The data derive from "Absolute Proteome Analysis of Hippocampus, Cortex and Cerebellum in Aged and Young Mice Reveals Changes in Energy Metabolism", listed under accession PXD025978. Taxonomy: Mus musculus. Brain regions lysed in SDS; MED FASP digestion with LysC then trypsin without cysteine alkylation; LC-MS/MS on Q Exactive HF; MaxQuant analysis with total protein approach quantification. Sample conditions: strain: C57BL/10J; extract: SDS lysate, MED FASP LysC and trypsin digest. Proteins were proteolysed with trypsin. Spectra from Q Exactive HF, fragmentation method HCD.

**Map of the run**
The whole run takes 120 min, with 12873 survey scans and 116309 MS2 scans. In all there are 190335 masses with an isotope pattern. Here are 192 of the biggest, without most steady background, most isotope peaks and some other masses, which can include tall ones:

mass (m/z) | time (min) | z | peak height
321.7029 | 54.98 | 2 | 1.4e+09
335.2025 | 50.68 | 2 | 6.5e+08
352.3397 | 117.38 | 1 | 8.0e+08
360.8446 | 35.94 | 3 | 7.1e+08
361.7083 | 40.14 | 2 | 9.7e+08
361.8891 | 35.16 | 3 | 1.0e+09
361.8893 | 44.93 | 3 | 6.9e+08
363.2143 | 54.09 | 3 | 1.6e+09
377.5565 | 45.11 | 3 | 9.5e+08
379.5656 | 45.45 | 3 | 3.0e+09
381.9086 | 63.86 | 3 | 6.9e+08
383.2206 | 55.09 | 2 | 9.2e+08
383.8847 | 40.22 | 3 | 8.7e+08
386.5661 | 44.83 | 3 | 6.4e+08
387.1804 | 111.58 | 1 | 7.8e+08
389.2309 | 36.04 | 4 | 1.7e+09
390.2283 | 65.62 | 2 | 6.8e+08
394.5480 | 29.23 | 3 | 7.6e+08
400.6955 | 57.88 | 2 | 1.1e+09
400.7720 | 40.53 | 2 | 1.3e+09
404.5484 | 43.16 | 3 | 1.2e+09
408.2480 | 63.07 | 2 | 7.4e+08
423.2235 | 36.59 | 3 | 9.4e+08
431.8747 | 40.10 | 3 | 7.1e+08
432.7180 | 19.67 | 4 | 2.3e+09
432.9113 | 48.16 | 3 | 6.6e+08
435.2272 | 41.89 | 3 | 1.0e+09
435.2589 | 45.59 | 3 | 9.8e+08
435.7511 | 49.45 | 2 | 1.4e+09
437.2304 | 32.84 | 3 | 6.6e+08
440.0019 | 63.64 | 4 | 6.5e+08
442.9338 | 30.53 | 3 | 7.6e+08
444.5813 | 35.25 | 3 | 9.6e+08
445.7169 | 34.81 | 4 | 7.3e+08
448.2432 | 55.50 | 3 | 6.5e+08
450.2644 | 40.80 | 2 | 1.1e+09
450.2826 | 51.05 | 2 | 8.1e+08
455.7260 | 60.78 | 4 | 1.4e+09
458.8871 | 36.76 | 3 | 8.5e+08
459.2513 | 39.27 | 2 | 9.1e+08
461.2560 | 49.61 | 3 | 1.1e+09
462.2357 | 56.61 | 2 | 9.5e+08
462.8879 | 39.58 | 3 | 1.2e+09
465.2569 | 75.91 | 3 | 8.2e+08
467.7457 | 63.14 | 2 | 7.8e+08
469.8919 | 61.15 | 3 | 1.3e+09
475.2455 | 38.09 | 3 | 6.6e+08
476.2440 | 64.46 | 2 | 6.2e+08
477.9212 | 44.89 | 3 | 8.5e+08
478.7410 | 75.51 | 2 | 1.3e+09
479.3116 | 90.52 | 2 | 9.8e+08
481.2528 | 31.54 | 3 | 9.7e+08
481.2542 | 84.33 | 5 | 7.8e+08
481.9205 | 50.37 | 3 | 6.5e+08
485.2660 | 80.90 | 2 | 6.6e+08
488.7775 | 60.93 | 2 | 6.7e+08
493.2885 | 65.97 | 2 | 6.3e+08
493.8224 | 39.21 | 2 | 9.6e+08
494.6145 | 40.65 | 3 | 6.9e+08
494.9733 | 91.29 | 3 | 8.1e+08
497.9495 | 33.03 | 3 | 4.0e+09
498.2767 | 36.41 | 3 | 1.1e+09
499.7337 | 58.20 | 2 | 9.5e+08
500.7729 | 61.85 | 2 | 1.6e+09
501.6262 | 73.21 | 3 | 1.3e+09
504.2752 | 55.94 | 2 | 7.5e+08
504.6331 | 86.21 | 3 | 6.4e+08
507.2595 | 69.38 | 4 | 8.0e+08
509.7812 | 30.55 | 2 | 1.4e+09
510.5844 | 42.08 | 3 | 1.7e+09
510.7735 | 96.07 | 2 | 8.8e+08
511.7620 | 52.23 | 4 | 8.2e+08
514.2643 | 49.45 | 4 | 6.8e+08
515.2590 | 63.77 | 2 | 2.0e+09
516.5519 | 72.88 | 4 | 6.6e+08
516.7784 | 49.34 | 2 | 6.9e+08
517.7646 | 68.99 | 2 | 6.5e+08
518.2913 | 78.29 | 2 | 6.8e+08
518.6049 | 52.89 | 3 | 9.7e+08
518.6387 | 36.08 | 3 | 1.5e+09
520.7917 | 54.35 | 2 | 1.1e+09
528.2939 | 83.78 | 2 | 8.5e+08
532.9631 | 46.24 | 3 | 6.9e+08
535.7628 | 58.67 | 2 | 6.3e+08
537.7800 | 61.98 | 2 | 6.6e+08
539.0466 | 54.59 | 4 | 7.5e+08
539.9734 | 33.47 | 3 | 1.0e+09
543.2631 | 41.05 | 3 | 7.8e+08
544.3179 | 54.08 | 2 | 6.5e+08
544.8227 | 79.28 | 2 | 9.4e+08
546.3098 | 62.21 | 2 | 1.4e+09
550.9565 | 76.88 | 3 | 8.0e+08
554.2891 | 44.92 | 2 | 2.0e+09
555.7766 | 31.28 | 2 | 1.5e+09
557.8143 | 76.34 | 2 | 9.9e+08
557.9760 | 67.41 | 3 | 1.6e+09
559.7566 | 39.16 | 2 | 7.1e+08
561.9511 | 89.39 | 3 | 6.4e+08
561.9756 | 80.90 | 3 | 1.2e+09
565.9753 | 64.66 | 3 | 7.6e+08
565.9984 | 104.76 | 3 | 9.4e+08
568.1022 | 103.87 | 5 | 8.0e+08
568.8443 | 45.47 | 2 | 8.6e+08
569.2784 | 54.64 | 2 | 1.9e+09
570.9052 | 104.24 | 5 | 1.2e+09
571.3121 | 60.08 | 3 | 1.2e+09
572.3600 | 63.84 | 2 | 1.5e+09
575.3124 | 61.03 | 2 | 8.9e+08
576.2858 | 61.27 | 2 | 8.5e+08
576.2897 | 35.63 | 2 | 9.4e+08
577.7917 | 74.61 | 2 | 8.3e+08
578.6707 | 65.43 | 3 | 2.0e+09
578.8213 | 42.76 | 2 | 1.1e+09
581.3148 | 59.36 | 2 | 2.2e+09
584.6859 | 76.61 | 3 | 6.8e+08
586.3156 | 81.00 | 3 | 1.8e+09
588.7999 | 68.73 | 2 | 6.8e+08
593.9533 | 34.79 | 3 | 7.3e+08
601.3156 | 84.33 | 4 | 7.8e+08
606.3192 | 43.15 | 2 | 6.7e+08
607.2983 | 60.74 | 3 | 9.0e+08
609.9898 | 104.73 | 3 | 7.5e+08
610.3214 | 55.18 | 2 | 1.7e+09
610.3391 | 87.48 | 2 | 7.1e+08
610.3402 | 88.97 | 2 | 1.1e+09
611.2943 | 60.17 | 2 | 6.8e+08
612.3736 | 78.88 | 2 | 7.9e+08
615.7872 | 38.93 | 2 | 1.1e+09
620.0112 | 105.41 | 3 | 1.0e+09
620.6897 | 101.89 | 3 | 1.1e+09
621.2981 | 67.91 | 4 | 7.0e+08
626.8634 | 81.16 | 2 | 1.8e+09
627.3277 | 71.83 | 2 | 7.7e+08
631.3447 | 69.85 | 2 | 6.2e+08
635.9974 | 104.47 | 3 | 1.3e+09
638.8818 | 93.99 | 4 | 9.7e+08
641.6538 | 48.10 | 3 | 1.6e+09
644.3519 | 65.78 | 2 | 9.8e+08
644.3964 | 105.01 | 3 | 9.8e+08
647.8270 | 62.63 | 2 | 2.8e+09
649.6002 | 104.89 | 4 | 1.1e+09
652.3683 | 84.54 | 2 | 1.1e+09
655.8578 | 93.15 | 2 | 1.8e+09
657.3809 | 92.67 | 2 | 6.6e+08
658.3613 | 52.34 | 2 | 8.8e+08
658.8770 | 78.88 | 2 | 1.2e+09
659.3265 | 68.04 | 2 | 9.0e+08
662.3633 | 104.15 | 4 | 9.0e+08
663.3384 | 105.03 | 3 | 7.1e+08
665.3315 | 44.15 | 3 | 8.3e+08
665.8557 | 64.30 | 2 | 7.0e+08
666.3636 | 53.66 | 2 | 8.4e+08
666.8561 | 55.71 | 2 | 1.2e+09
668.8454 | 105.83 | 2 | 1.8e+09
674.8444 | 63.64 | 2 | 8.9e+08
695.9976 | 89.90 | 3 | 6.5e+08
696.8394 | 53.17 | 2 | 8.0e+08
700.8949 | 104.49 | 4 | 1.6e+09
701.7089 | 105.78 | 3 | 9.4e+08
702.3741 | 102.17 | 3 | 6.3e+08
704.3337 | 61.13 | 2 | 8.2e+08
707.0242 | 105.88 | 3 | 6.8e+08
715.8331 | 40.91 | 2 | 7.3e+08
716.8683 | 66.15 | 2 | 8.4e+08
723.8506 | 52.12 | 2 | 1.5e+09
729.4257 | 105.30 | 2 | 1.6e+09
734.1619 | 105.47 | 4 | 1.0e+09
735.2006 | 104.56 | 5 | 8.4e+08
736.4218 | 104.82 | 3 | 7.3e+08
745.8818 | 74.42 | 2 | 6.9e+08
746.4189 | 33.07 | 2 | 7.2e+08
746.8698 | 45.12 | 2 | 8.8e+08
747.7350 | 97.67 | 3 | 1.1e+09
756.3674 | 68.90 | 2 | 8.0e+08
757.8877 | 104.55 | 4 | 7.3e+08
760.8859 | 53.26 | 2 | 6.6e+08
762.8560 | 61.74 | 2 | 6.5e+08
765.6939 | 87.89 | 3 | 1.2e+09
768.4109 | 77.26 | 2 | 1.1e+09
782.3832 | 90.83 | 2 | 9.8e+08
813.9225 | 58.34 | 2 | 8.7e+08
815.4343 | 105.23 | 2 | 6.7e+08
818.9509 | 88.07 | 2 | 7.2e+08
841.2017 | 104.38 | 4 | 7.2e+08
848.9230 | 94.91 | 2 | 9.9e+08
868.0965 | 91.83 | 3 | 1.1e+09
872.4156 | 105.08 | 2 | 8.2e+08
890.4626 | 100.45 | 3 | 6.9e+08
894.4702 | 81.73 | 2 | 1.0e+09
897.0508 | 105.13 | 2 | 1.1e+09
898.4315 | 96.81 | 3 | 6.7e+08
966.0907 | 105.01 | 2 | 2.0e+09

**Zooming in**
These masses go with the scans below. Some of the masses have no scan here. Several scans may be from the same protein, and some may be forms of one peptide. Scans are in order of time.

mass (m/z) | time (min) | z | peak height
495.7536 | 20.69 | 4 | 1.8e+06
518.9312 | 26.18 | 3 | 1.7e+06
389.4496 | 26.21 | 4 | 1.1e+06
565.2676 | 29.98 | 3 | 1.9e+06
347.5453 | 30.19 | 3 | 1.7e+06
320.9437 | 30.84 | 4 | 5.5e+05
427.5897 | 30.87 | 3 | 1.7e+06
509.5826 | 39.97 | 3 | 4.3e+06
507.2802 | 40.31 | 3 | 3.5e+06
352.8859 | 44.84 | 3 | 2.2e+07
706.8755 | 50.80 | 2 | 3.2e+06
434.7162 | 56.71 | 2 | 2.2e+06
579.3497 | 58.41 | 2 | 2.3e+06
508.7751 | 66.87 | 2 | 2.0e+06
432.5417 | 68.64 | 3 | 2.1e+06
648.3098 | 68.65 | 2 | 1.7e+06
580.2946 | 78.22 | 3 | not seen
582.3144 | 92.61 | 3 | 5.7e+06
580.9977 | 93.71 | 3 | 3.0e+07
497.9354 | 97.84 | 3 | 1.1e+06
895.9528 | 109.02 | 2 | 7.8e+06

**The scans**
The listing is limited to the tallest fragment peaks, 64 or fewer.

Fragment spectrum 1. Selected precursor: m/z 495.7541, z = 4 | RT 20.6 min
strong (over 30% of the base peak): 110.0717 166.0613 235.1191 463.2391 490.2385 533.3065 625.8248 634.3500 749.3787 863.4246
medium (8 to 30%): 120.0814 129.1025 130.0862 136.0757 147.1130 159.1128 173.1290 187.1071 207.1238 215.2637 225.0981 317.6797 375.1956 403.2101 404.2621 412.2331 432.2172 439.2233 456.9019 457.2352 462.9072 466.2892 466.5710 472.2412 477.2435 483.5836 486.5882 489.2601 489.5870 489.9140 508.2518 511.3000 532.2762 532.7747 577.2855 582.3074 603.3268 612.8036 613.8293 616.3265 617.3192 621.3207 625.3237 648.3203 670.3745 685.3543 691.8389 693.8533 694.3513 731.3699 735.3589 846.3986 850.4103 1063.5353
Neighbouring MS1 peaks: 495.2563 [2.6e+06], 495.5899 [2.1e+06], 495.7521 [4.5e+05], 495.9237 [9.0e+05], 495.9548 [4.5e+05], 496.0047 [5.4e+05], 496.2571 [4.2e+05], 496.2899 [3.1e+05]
Explained peaks: 147.1130 [y1], 477.2435 [y8²⁺], 577.2855 [y10²⁺], 612.8036 [y11²⁺], 648.3203 [y12²⁺], 691.8389 [y13²⁺], 735.3589 [y14²⁺], 412.2331 [b4], 511.3000 [b5], 129.1025 [y1-H2O], 130.0862 [y1-NH3], 110.0717 [immonium H]
Likeliest peptide: RPASVSSAAAEHEAREPSK
Estimated probability: 90%
Next best: -
From: Interferon regulatory factor 2-binding protein 2 (Irf2bp2, E9Q1P8)

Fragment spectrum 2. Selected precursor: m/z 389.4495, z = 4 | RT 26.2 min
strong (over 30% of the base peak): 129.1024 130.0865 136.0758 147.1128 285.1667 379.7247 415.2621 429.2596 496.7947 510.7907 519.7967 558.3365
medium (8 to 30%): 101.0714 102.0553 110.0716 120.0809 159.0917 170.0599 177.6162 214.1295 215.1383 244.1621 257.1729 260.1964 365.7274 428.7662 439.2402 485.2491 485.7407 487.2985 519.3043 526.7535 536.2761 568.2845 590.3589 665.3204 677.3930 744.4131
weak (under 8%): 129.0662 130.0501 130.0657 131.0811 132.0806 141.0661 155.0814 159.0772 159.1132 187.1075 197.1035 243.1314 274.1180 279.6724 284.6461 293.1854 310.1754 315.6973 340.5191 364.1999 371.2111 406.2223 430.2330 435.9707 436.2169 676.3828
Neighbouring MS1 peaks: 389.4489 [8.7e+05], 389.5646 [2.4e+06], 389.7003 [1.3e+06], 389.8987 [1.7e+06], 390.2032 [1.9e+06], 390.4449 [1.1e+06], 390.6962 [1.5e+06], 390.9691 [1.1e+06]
Explained peaks: 147.1128 [y1], 244.1621 [y2], 487.2985 [y4], 558.3365 [y5], 279.6724 [y5²⁺], 744.4131 [y6], 214.1295 [b2], 285.1667 [b3], 439.2402 [b5], 568.2845 [b6], 284.6461 [b6²⁺], 129.1024 [y1-H2O], 130.0865 [y1-NH3], 364.1999 [y6-NH3²⁺], 485.2491 [y8-H2O²⁺], 485.7407 [y8-NH3²⁺], 197.1035 [b2-NH3], 257.1729 [a3], 101.0714 [immonium Q], 102.0553 [immonium E], 159.0917 [immonium W]
Likeliest peptide: GRAPGEQDWASRPK
Estimated probability: 99%
Next best: -
From: Interferon regulatory factor 2-binding protein 2 (Irf2bp2, E9Q1P8)

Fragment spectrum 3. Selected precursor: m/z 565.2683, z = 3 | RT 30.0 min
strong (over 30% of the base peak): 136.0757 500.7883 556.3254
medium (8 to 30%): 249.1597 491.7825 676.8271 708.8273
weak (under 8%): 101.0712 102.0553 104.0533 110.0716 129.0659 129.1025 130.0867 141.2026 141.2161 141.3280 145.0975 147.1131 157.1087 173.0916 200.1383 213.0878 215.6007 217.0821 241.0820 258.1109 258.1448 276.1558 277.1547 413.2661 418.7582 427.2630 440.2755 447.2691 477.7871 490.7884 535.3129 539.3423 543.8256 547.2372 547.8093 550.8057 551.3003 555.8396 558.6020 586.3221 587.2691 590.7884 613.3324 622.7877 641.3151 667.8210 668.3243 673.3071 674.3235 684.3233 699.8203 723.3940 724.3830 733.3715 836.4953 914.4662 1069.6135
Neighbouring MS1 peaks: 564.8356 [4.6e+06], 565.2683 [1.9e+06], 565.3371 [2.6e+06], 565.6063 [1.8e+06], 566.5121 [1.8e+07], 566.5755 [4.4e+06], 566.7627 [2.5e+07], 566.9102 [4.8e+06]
Explained peaks: nothing assigned
Likeliest peptide: unknown

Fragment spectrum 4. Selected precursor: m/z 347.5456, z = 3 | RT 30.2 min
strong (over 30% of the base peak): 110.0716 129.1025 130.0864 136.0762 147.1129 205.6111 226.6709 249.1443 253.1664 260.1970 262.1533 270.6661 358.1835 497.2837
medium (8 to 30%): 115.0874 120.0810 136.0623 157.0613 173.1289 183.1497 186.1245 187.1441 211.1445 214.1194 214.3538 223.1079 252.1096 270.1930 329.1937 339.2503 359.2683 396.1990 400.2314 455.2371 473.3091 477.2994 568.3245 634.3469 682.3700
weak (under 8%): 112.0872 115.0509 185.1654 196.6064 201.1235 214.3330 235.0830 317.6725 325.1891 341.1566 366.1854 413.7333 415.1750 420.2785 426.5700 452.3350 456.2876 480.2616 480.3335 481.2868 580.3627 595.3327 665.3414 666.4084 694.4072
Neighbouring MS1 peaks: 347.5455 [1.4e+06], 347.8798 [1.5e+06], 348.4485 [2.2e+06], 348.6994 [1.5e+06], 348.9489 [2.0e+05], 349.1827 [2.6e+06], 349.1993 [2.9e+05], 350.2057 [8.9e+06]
Explained peaks: 147.1129 [y1], 260.1970 [y2], 359.2683 [y3], 473.3091 [y4], 420.2785 [y7²⁺], 477.2994 [y8²⁺], 358.1835 [b3], 455.2371 [b4], 568.3245 [b5], 682.3700 [b6], 129.1025 [y1-H2O], 130.0864 [y1-NH3], 456.2876 [y4-NH3], 341.1566 [b3-NH3], 665.3414 [b6-NH3], 325.1891 [int PIN], 481.2868 [int NRPI], 112.0872 [immonium R-NH3]
Likeliest peptide: SNRPINVIK
Estimated probability: 99%
Next best: -
From: Sortilin (Sort1, Q6PHU5)

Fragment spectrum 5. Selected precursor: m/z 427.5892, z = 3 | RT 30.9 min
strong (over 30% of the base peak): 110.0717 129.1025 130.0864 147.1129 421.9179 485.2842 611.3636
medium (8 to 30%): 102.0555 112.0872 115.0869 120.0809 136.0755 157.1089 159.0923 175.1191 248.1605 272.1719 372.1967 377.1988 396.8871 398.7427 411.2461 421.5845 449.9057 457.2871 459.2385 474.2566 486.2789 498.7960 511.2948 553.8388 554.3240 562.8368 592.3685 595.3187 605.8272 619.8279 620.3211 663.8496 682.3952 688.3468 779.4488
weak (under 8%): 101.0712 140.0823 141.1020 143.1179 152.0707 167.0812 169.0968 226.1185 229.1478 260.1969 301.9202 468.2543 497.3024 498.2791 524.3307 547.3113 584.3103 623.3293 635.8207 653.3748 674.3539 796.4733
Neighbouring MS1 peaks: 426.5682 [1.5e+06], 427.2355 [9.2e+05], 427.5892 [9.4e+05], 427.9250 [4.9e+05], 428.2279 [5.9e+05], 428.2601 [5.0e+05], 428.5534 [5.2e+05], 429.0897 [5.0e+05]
Explained peaks: 175.1191 [y1], 272.1719 [y2], 796.4733 [y7], 398.7427 [y7²⁺], 498.7960 [y9²⁺], 562.8368 [y10²⁺], 372.1967 [b3], 485.2842 [b4], 653.3748 [b6], 157.1089 [y1-H2O], 411.2461 [y3-NH3], 524.3307 [y4-NH3], 611.3636 [y5-NH3], 682.3952 [y6-NH3], 779.4488 [y7-NH3], 554.3240 [y10-NH3²⁺], 468.2543 [b4-NH3], 457.2871 [a4], 421.5845 [p-H2O³⁺], 421.9179 [p-NH3³⁺], 101.0712 [immonium Q], 112.0872 [immonium R-NH3]
Likeliest peptide: RQSLPASIRPR
Estimated probability: 99%
Next best: -
From: MAP7 domain-containing protein 1 (Map7d1, A2AJI0)

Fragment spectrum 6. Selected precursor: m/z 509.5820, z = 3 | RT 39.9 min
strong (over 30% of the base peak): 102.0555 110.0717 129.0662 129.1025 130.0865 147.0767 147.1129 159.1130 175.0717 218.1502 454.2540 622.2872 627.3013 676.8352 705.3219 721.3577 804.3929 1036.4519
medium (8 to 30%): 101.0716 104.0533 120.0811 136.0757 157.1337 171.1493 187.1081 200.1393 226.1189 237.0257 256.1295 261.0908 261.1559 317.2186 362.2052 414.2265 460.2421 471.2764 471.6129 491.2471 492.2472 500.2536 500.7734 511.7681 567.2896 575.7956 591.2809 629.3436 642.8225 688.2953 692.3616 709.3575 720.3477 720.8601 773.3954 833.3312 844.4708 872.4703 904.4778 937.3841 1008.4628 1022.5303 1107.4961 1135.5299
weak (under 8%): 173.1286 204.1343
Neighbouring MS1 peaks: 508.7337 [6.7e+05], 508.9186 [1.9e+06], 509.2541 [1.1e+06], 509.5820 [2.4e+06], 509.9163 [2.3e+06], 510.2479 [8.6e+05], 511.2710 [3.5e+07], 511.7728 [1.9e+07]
Explained peaks: 147.1129 [y1], 218.1502 [y2], 317.2186 [y3], 159.1130 [y3²⁺], 454.2540 [y8²⁺], 1022.5303 [y9], 511.7681 [y9²⁺], 575.7956 [y10²⁺], 627.3013 [y11²⁺], 676.8352 [y12²⁺], 720.3477 [y13²⁺], 175.0717 [b2], 129.1025 [y1-H2O], 130.0865 [y1-NH3], 200.1393 [y2-H2O], 256.1295 [b3-H2O], 147.0767 [a2], 187.1081 [int SV], 362.2052 [int YVV], 101.0716 [immonium Q], 136.0757 [immonium Y]
Likeliest peptide: SSVCQN[Deamidated]GRDYVVAK
Estimated probability: 98%
Next best: -
From: Sortilin (Sort1, Q6PHU5)

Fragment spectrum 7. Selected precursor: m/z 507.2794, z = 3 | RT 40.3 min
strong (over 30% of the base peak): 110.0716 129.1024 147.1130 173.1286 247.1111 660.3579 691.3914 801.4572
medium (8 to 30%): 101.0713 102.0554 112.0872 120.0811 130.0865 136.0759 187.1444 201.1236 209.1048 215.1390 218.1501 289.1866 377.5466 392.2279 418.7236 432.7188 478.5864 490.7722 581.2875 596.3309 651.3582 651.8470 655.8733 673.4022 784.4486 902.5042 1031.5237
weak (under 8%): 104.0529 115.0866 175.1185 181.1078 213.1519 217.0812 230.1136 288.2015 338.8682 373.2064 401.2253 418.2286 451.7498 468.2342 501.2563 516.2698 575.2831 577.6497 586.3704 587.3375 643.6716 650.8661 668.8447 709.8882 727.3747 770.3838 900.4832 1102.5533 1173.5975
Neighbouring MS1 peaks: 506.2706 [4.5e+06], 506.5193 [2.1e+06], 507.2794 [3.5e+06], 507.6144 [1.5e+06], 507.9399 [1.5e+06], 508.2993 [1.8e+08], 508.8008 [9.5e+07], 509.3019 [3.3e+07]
Explained peaks: 147.1130 [y1], 218.1501 [y2], 289.1866 [y3], 418.2286 [y4], 596.3309 [y11²⁺], 660.3579 [y12²⁺], 709.8882 [y13²⁺], 201.1236 [b2], 651.8470 [b12²⁺], 129.1024 [y1-H2O], 130.0865 [y1-NH3], 651.3582 [y12-H2O²⁺], 173.1286 [a2], 101.0713 [immonium Q], 102.0554 [immonium E], 112.0872 [immonium R-NH3], 136.0759 [immonium Y]
Likeliest peptide: TVQYRVQGAVEAAK
Estimated probability: 95%
Next best: -
From: Carboxypeptidase Q (Cpq, Q9WVJ3)

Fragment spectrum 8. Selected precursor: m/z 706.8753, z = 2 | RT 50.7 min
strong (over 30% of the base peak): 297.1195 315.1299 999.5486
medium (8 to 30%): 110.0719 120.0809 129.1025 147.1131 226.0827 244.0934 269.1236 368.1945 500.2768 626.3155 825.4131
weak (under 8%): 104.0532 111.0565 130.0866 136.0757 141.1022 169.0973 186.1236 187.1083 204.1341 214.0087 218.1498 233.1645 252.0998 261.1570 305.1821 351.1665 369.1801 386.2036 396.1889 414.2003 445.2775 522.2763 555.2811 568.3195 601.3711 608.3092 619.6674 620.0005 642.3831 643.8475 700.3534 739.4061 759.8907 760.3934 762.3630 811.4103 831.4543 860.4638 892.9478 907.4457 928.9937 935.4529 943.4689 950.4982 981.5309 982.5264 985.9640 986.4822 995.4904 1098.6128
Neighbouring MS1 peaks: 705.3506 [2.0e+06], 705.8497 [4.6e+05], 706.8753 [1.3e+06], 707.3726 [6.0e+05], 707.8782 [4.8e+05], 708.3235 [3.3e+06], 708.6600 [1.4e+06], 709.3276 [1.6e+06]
Explained peaks: 147.1131 [y1], 261.1570 [y2], 445.2775 [y4], 601.3711 [y6], 831.4543 [y8], 999.5486 [y10], 500.2768 [y10²⁺], 1098.6128 [y11], 244.0934 [b2], 315.1299 [b3], 414.2003 [b4], 129.1025 [y1-H2O], 130.0866 [y1-NH3], 981.5309 [y10-H2O], 982.5264 [y10-NH3], 226.0827 [b2-H2O], 297.1195 [b3-H2O], 396.1889 [b4-H2O], 386.2036 [a4], 141.1022 [int PA-CO], 169.0973 [int PA], 555.2811 [int PATEGV]
Likeliest peptide: ENAVPATEGVAINK
Estimated probability: 99%
Next best: -
From: TSC22 domain family protein 1 (Tsc22d1, P62500)

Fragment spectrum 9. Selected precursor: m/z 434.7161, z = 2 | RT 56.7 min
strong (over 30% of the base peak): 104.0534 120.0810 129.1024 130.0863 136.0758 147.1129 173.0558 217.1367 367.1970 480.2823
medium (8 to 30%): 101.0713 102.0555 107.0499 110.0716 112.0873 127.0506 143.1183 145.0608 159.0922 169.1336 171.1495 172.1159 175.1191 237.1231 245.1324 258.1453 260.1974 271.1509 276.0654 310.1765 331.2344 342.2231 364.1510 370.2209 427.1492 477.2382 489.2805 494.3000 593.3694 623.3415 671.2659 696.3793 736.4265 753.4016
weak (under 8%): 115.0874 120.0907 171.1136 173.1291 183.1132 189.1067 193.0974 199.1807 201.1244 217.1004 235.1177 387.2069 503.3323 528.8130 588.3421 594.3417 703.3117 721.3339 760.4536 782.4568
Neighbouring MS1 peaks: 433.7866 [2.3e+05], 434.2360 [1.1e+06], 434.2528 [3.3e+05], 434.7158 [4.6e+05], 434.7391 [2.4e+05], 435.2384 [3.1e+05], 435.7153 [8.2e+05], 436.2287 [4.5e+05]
Explained peaks: 147.1129 [y1], 310.1765 [y2], 367.1970 [y3], 480.2823 [y4], 593.3694 [y5], 696.3793 [y6], 753.4016 [y7], 173.0558 [b2], 276.0654 [b3], 129.1024 [y1-H2O], 130.0863 [y1-NH3], 145.0608 [a2], 387.2069 [int GCIL], 136.0758 [immonium Y]
Likeliest peptide: DGCILGYK
Estimated probability: 99%
Next best: -
From: Sortilin (Sort1, Q6PHU5)

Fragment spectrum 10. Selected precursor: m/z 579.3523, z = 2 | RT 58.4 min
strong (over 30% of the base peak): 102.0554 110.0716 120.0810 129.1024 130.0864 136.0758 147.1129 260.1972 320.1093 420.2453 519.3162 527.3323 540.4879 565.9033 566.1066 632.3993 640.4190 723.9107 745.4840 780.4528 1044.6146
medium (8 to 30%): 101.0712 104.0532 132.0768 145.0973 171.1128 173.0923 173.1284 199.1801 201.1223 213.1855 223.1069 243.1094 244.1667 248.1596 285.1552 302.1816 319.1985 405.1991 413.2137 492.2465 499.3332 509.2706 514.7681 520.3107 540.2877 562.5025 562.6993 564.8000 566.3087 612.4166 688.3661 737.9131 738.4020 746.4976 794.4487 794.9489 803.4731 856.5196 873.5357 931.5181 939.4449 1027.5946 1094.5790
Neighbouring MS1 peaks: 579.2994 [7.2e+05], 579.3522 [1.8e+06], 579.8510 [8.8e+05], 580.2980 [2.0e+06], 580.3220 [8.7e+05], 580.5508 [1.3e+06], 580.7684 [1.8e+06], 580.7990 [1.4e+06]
Explained peaks: 147.1129 [y1], 248.1596 [y2], 319.1985 [y3], 420.2453 [y4], 519.3162 [y5], 632.3993 [y6], 745.4840 [y7], 873.5357 [y8], 1044.6146 [y10], 171.1128 [b2], 285.1552 [b3], 413.2137 [b4], 129.1024 [y1-H2O], 130.0864 [y1-NH3], 856.5196 [y8-NH3], 509.2706 [b5-NH3], 101.0712 [immonium Q]
Likeliest peptide: LGNQLIVTATK
Estimated probability: 99%
Next best: -
From: Family with sequence similarity 171, member A1 (Fam171a1, A2ATK9)

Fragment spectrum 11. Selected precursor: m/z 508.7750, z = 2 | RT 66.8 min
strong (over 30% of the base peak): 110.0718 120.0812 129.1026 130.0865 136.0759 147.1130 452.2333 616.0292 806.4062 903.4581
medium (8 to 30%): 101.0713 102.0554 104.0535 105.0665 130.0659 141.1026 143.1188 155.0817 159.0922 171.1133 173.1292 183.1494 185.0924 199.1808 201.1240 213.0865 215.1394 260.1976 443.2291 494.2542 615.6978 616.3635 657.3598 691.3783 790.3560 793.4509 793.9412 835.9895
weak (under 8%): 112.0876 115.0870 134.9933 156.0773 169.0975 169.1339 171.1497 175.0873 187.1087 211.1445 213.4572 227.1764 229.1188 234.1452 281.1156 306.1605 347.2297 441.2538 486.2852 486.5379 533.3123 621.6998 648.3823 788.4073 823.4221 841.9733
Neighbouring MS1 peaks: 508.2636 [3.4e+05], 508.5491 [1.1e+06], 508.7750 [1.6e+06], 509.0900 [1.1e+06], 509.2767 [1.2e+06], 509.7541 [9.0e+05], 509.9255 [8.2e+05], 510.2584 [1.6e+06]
Explained peaks: 147.1130 [y1], 260.1976 [y2], 347.2297 [y3], 533.3123 [y4], 691.3783 [y6], 806.4062 [y7], 903.4581 [y8], 452.2333 [y8²⁺], 211.1445 [b2], 129.1026 [y1-H2O], 130.0865 [y1-NH3], 443.2291 [y8-H2O²⁺], 183.1494 [a2], 159.0922 [immonium W]
Likeliest peptide: LPDGTWSLK
Estimated probability: 99%
Next best: -
From: Dual specificity tyrosine-phosphorylation-regulated kinase 1A (Dyrk1a, Q61214)

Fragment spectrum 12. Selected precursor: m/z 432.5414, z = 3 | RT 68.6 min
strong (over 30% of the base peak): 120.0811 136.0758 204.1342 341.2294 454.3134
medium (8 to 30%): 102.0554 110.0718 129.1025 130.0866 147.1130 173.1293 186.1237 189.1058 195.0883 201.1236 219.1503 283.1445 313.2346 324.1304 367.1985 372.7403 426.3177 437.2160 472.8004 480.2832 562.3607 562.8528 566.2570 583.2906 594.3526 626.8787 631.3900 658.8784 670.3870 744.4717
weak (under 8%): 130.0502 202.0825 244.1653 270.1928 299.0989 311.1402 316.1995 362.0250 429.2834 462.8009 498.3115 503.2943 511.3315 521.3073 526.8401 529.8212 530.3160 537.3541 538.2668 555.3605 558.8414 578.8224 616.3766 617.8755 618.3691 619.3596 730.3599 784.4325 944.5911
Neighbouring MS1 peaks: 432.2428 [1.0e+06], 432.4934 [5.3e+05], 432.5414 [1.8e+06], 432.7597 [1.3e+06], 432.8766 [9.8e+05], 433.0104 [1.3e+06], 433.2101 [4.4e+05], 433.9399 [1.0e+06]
Explained peaks: 147.1130 [y1], 204.1342 [y2], 367.1985 [y3], 480.2832 [y4], 583.2906 [y5], 730.3599 [y6], 195.0883 [b2], 324.1304 [b3], 437.2160 [b4], 566.2570 [b5], 129.1025 [y1-H2O], 130.0866 [y1-NH3], 186.1237 [y2-H2O], 102.0554 [immonium E], 110.0718 [immonium H], 120.0811 [immonium F], 136.0758 [immonium Y]
Likeliest peptide: GHELEFCLYGK
Estimated probability: 99%
Next best: -
From: Sortilin (Sort1, Q6PHU5)
Likely interfering peptide: RIALTDNSLIARSLGK, charge 4, m/z 432.76; its peaks: 270.1928 [b2], 341.2294 [b3], 454.3134 [b4], 555.3605 [b5], 631.3900 [y6], 670.3870 [b6], 744.4717 [y7], 784.4325 [b7], 944.5911 [y9]

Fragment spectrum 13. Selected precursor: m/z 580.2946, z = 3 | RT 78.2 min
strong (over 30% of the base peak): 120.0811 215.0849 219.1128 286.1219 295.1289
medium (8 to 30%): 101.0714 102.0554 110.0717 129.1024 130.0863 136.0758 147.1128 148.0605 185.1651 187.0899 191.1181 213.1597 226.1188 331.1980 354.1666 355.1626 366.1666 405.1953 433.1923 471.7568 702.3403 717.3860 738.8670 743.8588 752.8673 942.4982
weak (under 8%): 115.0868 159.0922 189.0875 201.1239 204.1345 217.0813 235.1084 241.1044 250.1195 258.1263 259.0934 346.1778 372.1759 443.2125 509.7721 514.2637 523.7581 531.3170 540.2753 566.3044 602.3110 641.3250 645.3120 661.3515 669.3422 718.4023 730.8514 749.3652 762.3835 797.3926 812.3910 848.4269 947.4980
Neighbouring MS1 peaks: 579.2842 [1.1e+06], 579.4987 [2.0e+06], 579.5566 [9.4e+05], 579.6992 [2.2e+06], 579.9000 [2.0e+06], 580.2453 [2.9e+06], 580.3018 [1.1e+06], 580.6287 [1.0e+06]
Explained peaks: 147.1128 [y1], 331.1980 [y3], 531.3170 [y5], 717.3860 [y6], 942.4982 [y8], 471.7568 [y8²⁺], 259.0934 [b2], 372.1759 [b3], 443.2125 [b4], 540.2753 [b5], 129.1024 [y1-H2O], 130.0863 [y1-NH3], 354.1666 [b3-H2O], 102.0554 [a1], 101.0714 [immonium Q], 159.0922 [immonium W]
Likeliest peptide: EELAPQEPQWSLPSK
Estimated probability: 90%
Next best: -
From: MAP7 domain-containing protein 1 (Map7d1, A2AJI0)

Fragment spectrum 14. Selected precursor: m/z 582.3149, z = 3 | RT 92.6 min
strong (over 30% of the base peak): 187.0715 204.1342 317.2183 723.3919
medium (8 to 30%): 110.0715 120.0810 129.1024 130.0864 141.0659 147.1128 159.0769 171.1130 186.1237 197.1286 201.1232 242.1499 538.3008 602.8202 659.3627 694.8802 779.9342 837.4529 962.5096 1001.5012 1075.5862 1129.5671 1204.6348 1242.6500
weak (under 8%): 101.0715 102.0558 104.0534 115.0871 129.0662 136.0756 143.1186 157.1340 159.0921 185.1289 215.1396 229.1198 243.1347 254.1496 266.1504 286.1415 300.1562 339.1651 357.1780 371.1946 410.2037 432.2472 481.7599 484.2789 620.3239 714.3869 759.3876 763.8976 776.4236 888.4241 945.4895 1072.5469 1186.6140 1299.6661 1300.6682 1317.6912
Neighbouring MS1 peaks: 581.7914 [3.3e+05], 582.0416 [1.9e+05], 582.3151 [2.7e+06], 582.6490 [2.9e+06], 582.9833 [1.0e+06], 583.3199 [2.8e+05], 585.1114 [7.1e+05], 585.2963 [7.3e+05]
Explained peaks: 147.1128 [y1], 204.1342 [y2], 317.2183 [y3], 432.2472 [y4], 620.3239 [y6], 776.4236 [y7], 962.5096 [y8], 481.7599 [y8²⁺], 1075.5862 [y9], 538.3008 [y9²⁺], 1204.6348 [y10], 602.8202 [y10²⁺], 659.3627 [y11²⁺], 694.8802 [y12²⁺], 723.3919 [y13²⁺], 779.9342 [y14²⁺], 837.4529 [y15²⁺], 187.0715 [b2], 300.1562 [b3], 357.1780 [b4], 129.1024 [y1-H2O], 130.0864 [y1-NH3], 186.1237 [y2-H2O], 945.4895 [y8-NH3], 1186.6140 [y10-H2O], 714.3869 [y13-H2O²⁺], 339.1651 [b4-H2O], 410.2037 [b5-H2O], 159.0769 [a2], 101.0715 [int GA-CO], 129.0662 [int GA], 143.1186 [int LG-CO], 157.1340 [int AL-CO], 171.1130 [int LG], 185.1289 [int AL], 201.1232 [int DL-CO], 215.1396 [int LE-CO], 229.1198 [int DL], 242.1499 [int LGA], 243.1347 [int LE], 286.1415 [int DLG], 371.1946 [int GALE], 102.0558 [immonium E], 159.0921 [immonium W]
Likeliest peptide: ADLGALELWRTSDLGK
Estimated probability: 99%
Next best: -
From: Sortilin (Sort1, Q6PHU5)

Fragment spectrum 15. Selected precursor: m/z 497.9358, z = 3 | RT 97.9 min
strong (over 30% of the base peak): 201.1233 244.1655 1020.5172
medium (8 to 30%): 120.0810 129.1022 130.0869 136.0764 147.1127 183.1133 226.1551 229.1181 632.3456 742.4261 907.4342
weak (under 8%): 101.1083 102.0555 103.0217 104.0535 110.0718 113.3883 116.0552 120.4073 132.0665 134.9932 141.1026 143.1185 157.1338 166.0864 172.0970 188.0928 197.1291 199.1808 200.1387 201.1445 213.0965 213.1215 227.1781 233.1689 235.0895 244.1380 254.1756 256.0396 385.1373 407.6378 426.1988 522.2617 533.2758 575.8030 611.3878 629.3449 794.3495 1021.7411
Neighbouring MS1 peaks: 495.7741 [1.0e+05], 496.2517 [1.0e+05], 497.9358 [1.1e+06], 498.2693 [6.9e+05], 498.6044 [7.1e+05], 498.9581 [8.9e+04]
Explained peaks: 147.1127 [y1], 244.1655 [y2], 522.2617 [y4], 575.8030 [y9²⁺], 632.3456 [y10²⁺], 229.1181 [b2], 611.3878 [b5], 742.4261 [b6], 129.1022 [y1-H2O], 130.0869 [y1-NH3], 226.1551 [y2-H2O], 201.1233 [a2], 101.1083 [immonium K], 104.0535 [immonium M], 136.0764 [immonium Y]
Likeliest peptide: DLILRMLDYDPK
Estimated probability: 99%
Next best: -
From: Dual specificity tyrosine-phosphorylation-regulated kinase 1A (Dyrk1a, Q61214)

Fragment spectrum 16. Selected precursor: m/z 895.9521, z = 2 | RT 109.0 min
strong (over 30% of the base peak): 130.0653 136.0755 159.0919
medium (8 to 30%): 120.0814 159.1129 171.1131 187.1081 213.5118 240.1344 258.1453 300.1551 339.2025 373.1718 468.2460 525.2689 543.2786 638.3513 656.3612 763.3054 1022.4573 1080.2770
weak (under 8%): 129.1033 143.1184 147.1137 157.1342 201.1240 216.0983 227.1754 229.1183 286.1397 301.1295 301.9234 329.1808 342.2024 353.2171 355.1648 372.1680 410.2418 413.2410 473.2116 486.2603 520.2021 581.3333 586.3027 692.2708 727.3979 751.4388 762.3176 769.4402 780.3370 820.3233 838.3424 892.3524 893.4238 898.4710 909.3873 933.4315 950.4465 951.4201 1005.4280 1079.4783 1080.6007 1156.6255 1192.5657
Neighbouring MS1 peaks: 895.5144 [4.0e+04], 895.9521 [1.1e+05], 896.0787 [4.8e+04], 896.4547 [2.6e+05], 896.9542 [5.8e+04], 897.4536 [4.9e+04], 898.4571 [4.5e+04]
Explained peaks: nothing assigned
Likeliest peptide: not identified

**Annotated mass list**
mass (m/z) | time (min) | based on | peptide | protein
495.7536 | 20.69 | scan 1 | RPASVSSAAAEHEAREPSK | Irf2bp2
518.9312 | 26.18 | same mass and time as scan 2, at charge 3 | GRAPGEQDWASRPK | Irf2bp2
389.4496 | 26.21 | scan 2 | GRAPGEQDWASRPK | Irf2bp2
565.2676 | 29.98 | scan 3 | unlabelled | -
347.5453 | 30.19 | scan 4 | SNRPINVIK | Sort1
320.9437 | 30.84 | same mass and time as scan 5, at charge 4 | RQSLPASIRPR | Map7d1
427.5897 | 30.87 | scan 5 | RQSLPASIRPR | Map7d1
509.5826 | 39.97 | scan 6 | SSVCQN[Deamidated]GRDYVVAK | Sort1
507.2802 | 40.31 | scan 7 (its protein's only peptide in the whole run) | TVQYRVQGAVEAAK | Cpq (rests on one peptide)
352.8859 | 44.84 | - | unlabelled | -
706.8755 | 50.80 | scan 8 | ENAVPATEGVAINK | Tsc22d1
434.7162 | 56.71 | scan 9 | DGCILGYK | Sort1
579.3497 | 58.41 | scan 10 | LGNQLIVTATK | Fam171a1
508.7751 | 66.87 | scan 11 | LPDGTWSLK | Dyrk1a
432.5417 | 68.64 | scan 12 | GHELEFCLYGK | Sort1
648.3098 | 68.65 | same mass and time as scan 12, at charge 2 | GHELEFCLYGK | Sort1
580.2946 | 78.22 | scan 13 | EELAPQEPQWSLPSK | Map7d1
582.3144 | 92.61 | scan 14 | ADLGALELWRTSDLGK | Sort1
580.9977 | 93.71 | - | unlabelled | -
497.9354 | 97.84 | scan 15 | DLILRMLDYDPK | Dyrk1a
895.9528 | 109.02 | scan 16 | unlabelled | -

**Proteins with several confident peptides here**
- Scans 1 and 2: 2 peptides of Interferon regulatory factor 2-binding protein 2 (Irf2bp2, E9Q1P8). These scans cover residues 223-241 and 272-285 of its 570 residues.
- Scans 4, 6, 9, 12 and 14: 5 peptides of Sortilin (Sort1, Q6PHU5). These scans cover residues 277-292, 538-546, 630-637, 646-659 and 694-704 of its 825 residues.
- Scans 5 and 13: 2 peptides of MAP7 domain-containing protein 1 (Map7d1, A2AJI0). These scans cover residues 442-452 and 769-783 of its 846 residues.
- Scans 11 and 15: 2 peptides of Dual specificity tyrosine-phosphorylation-regulated kinase 1A (Dyrk1a, Q61214). These scans cover residues 398-406 and 454-465 of its 763 residues.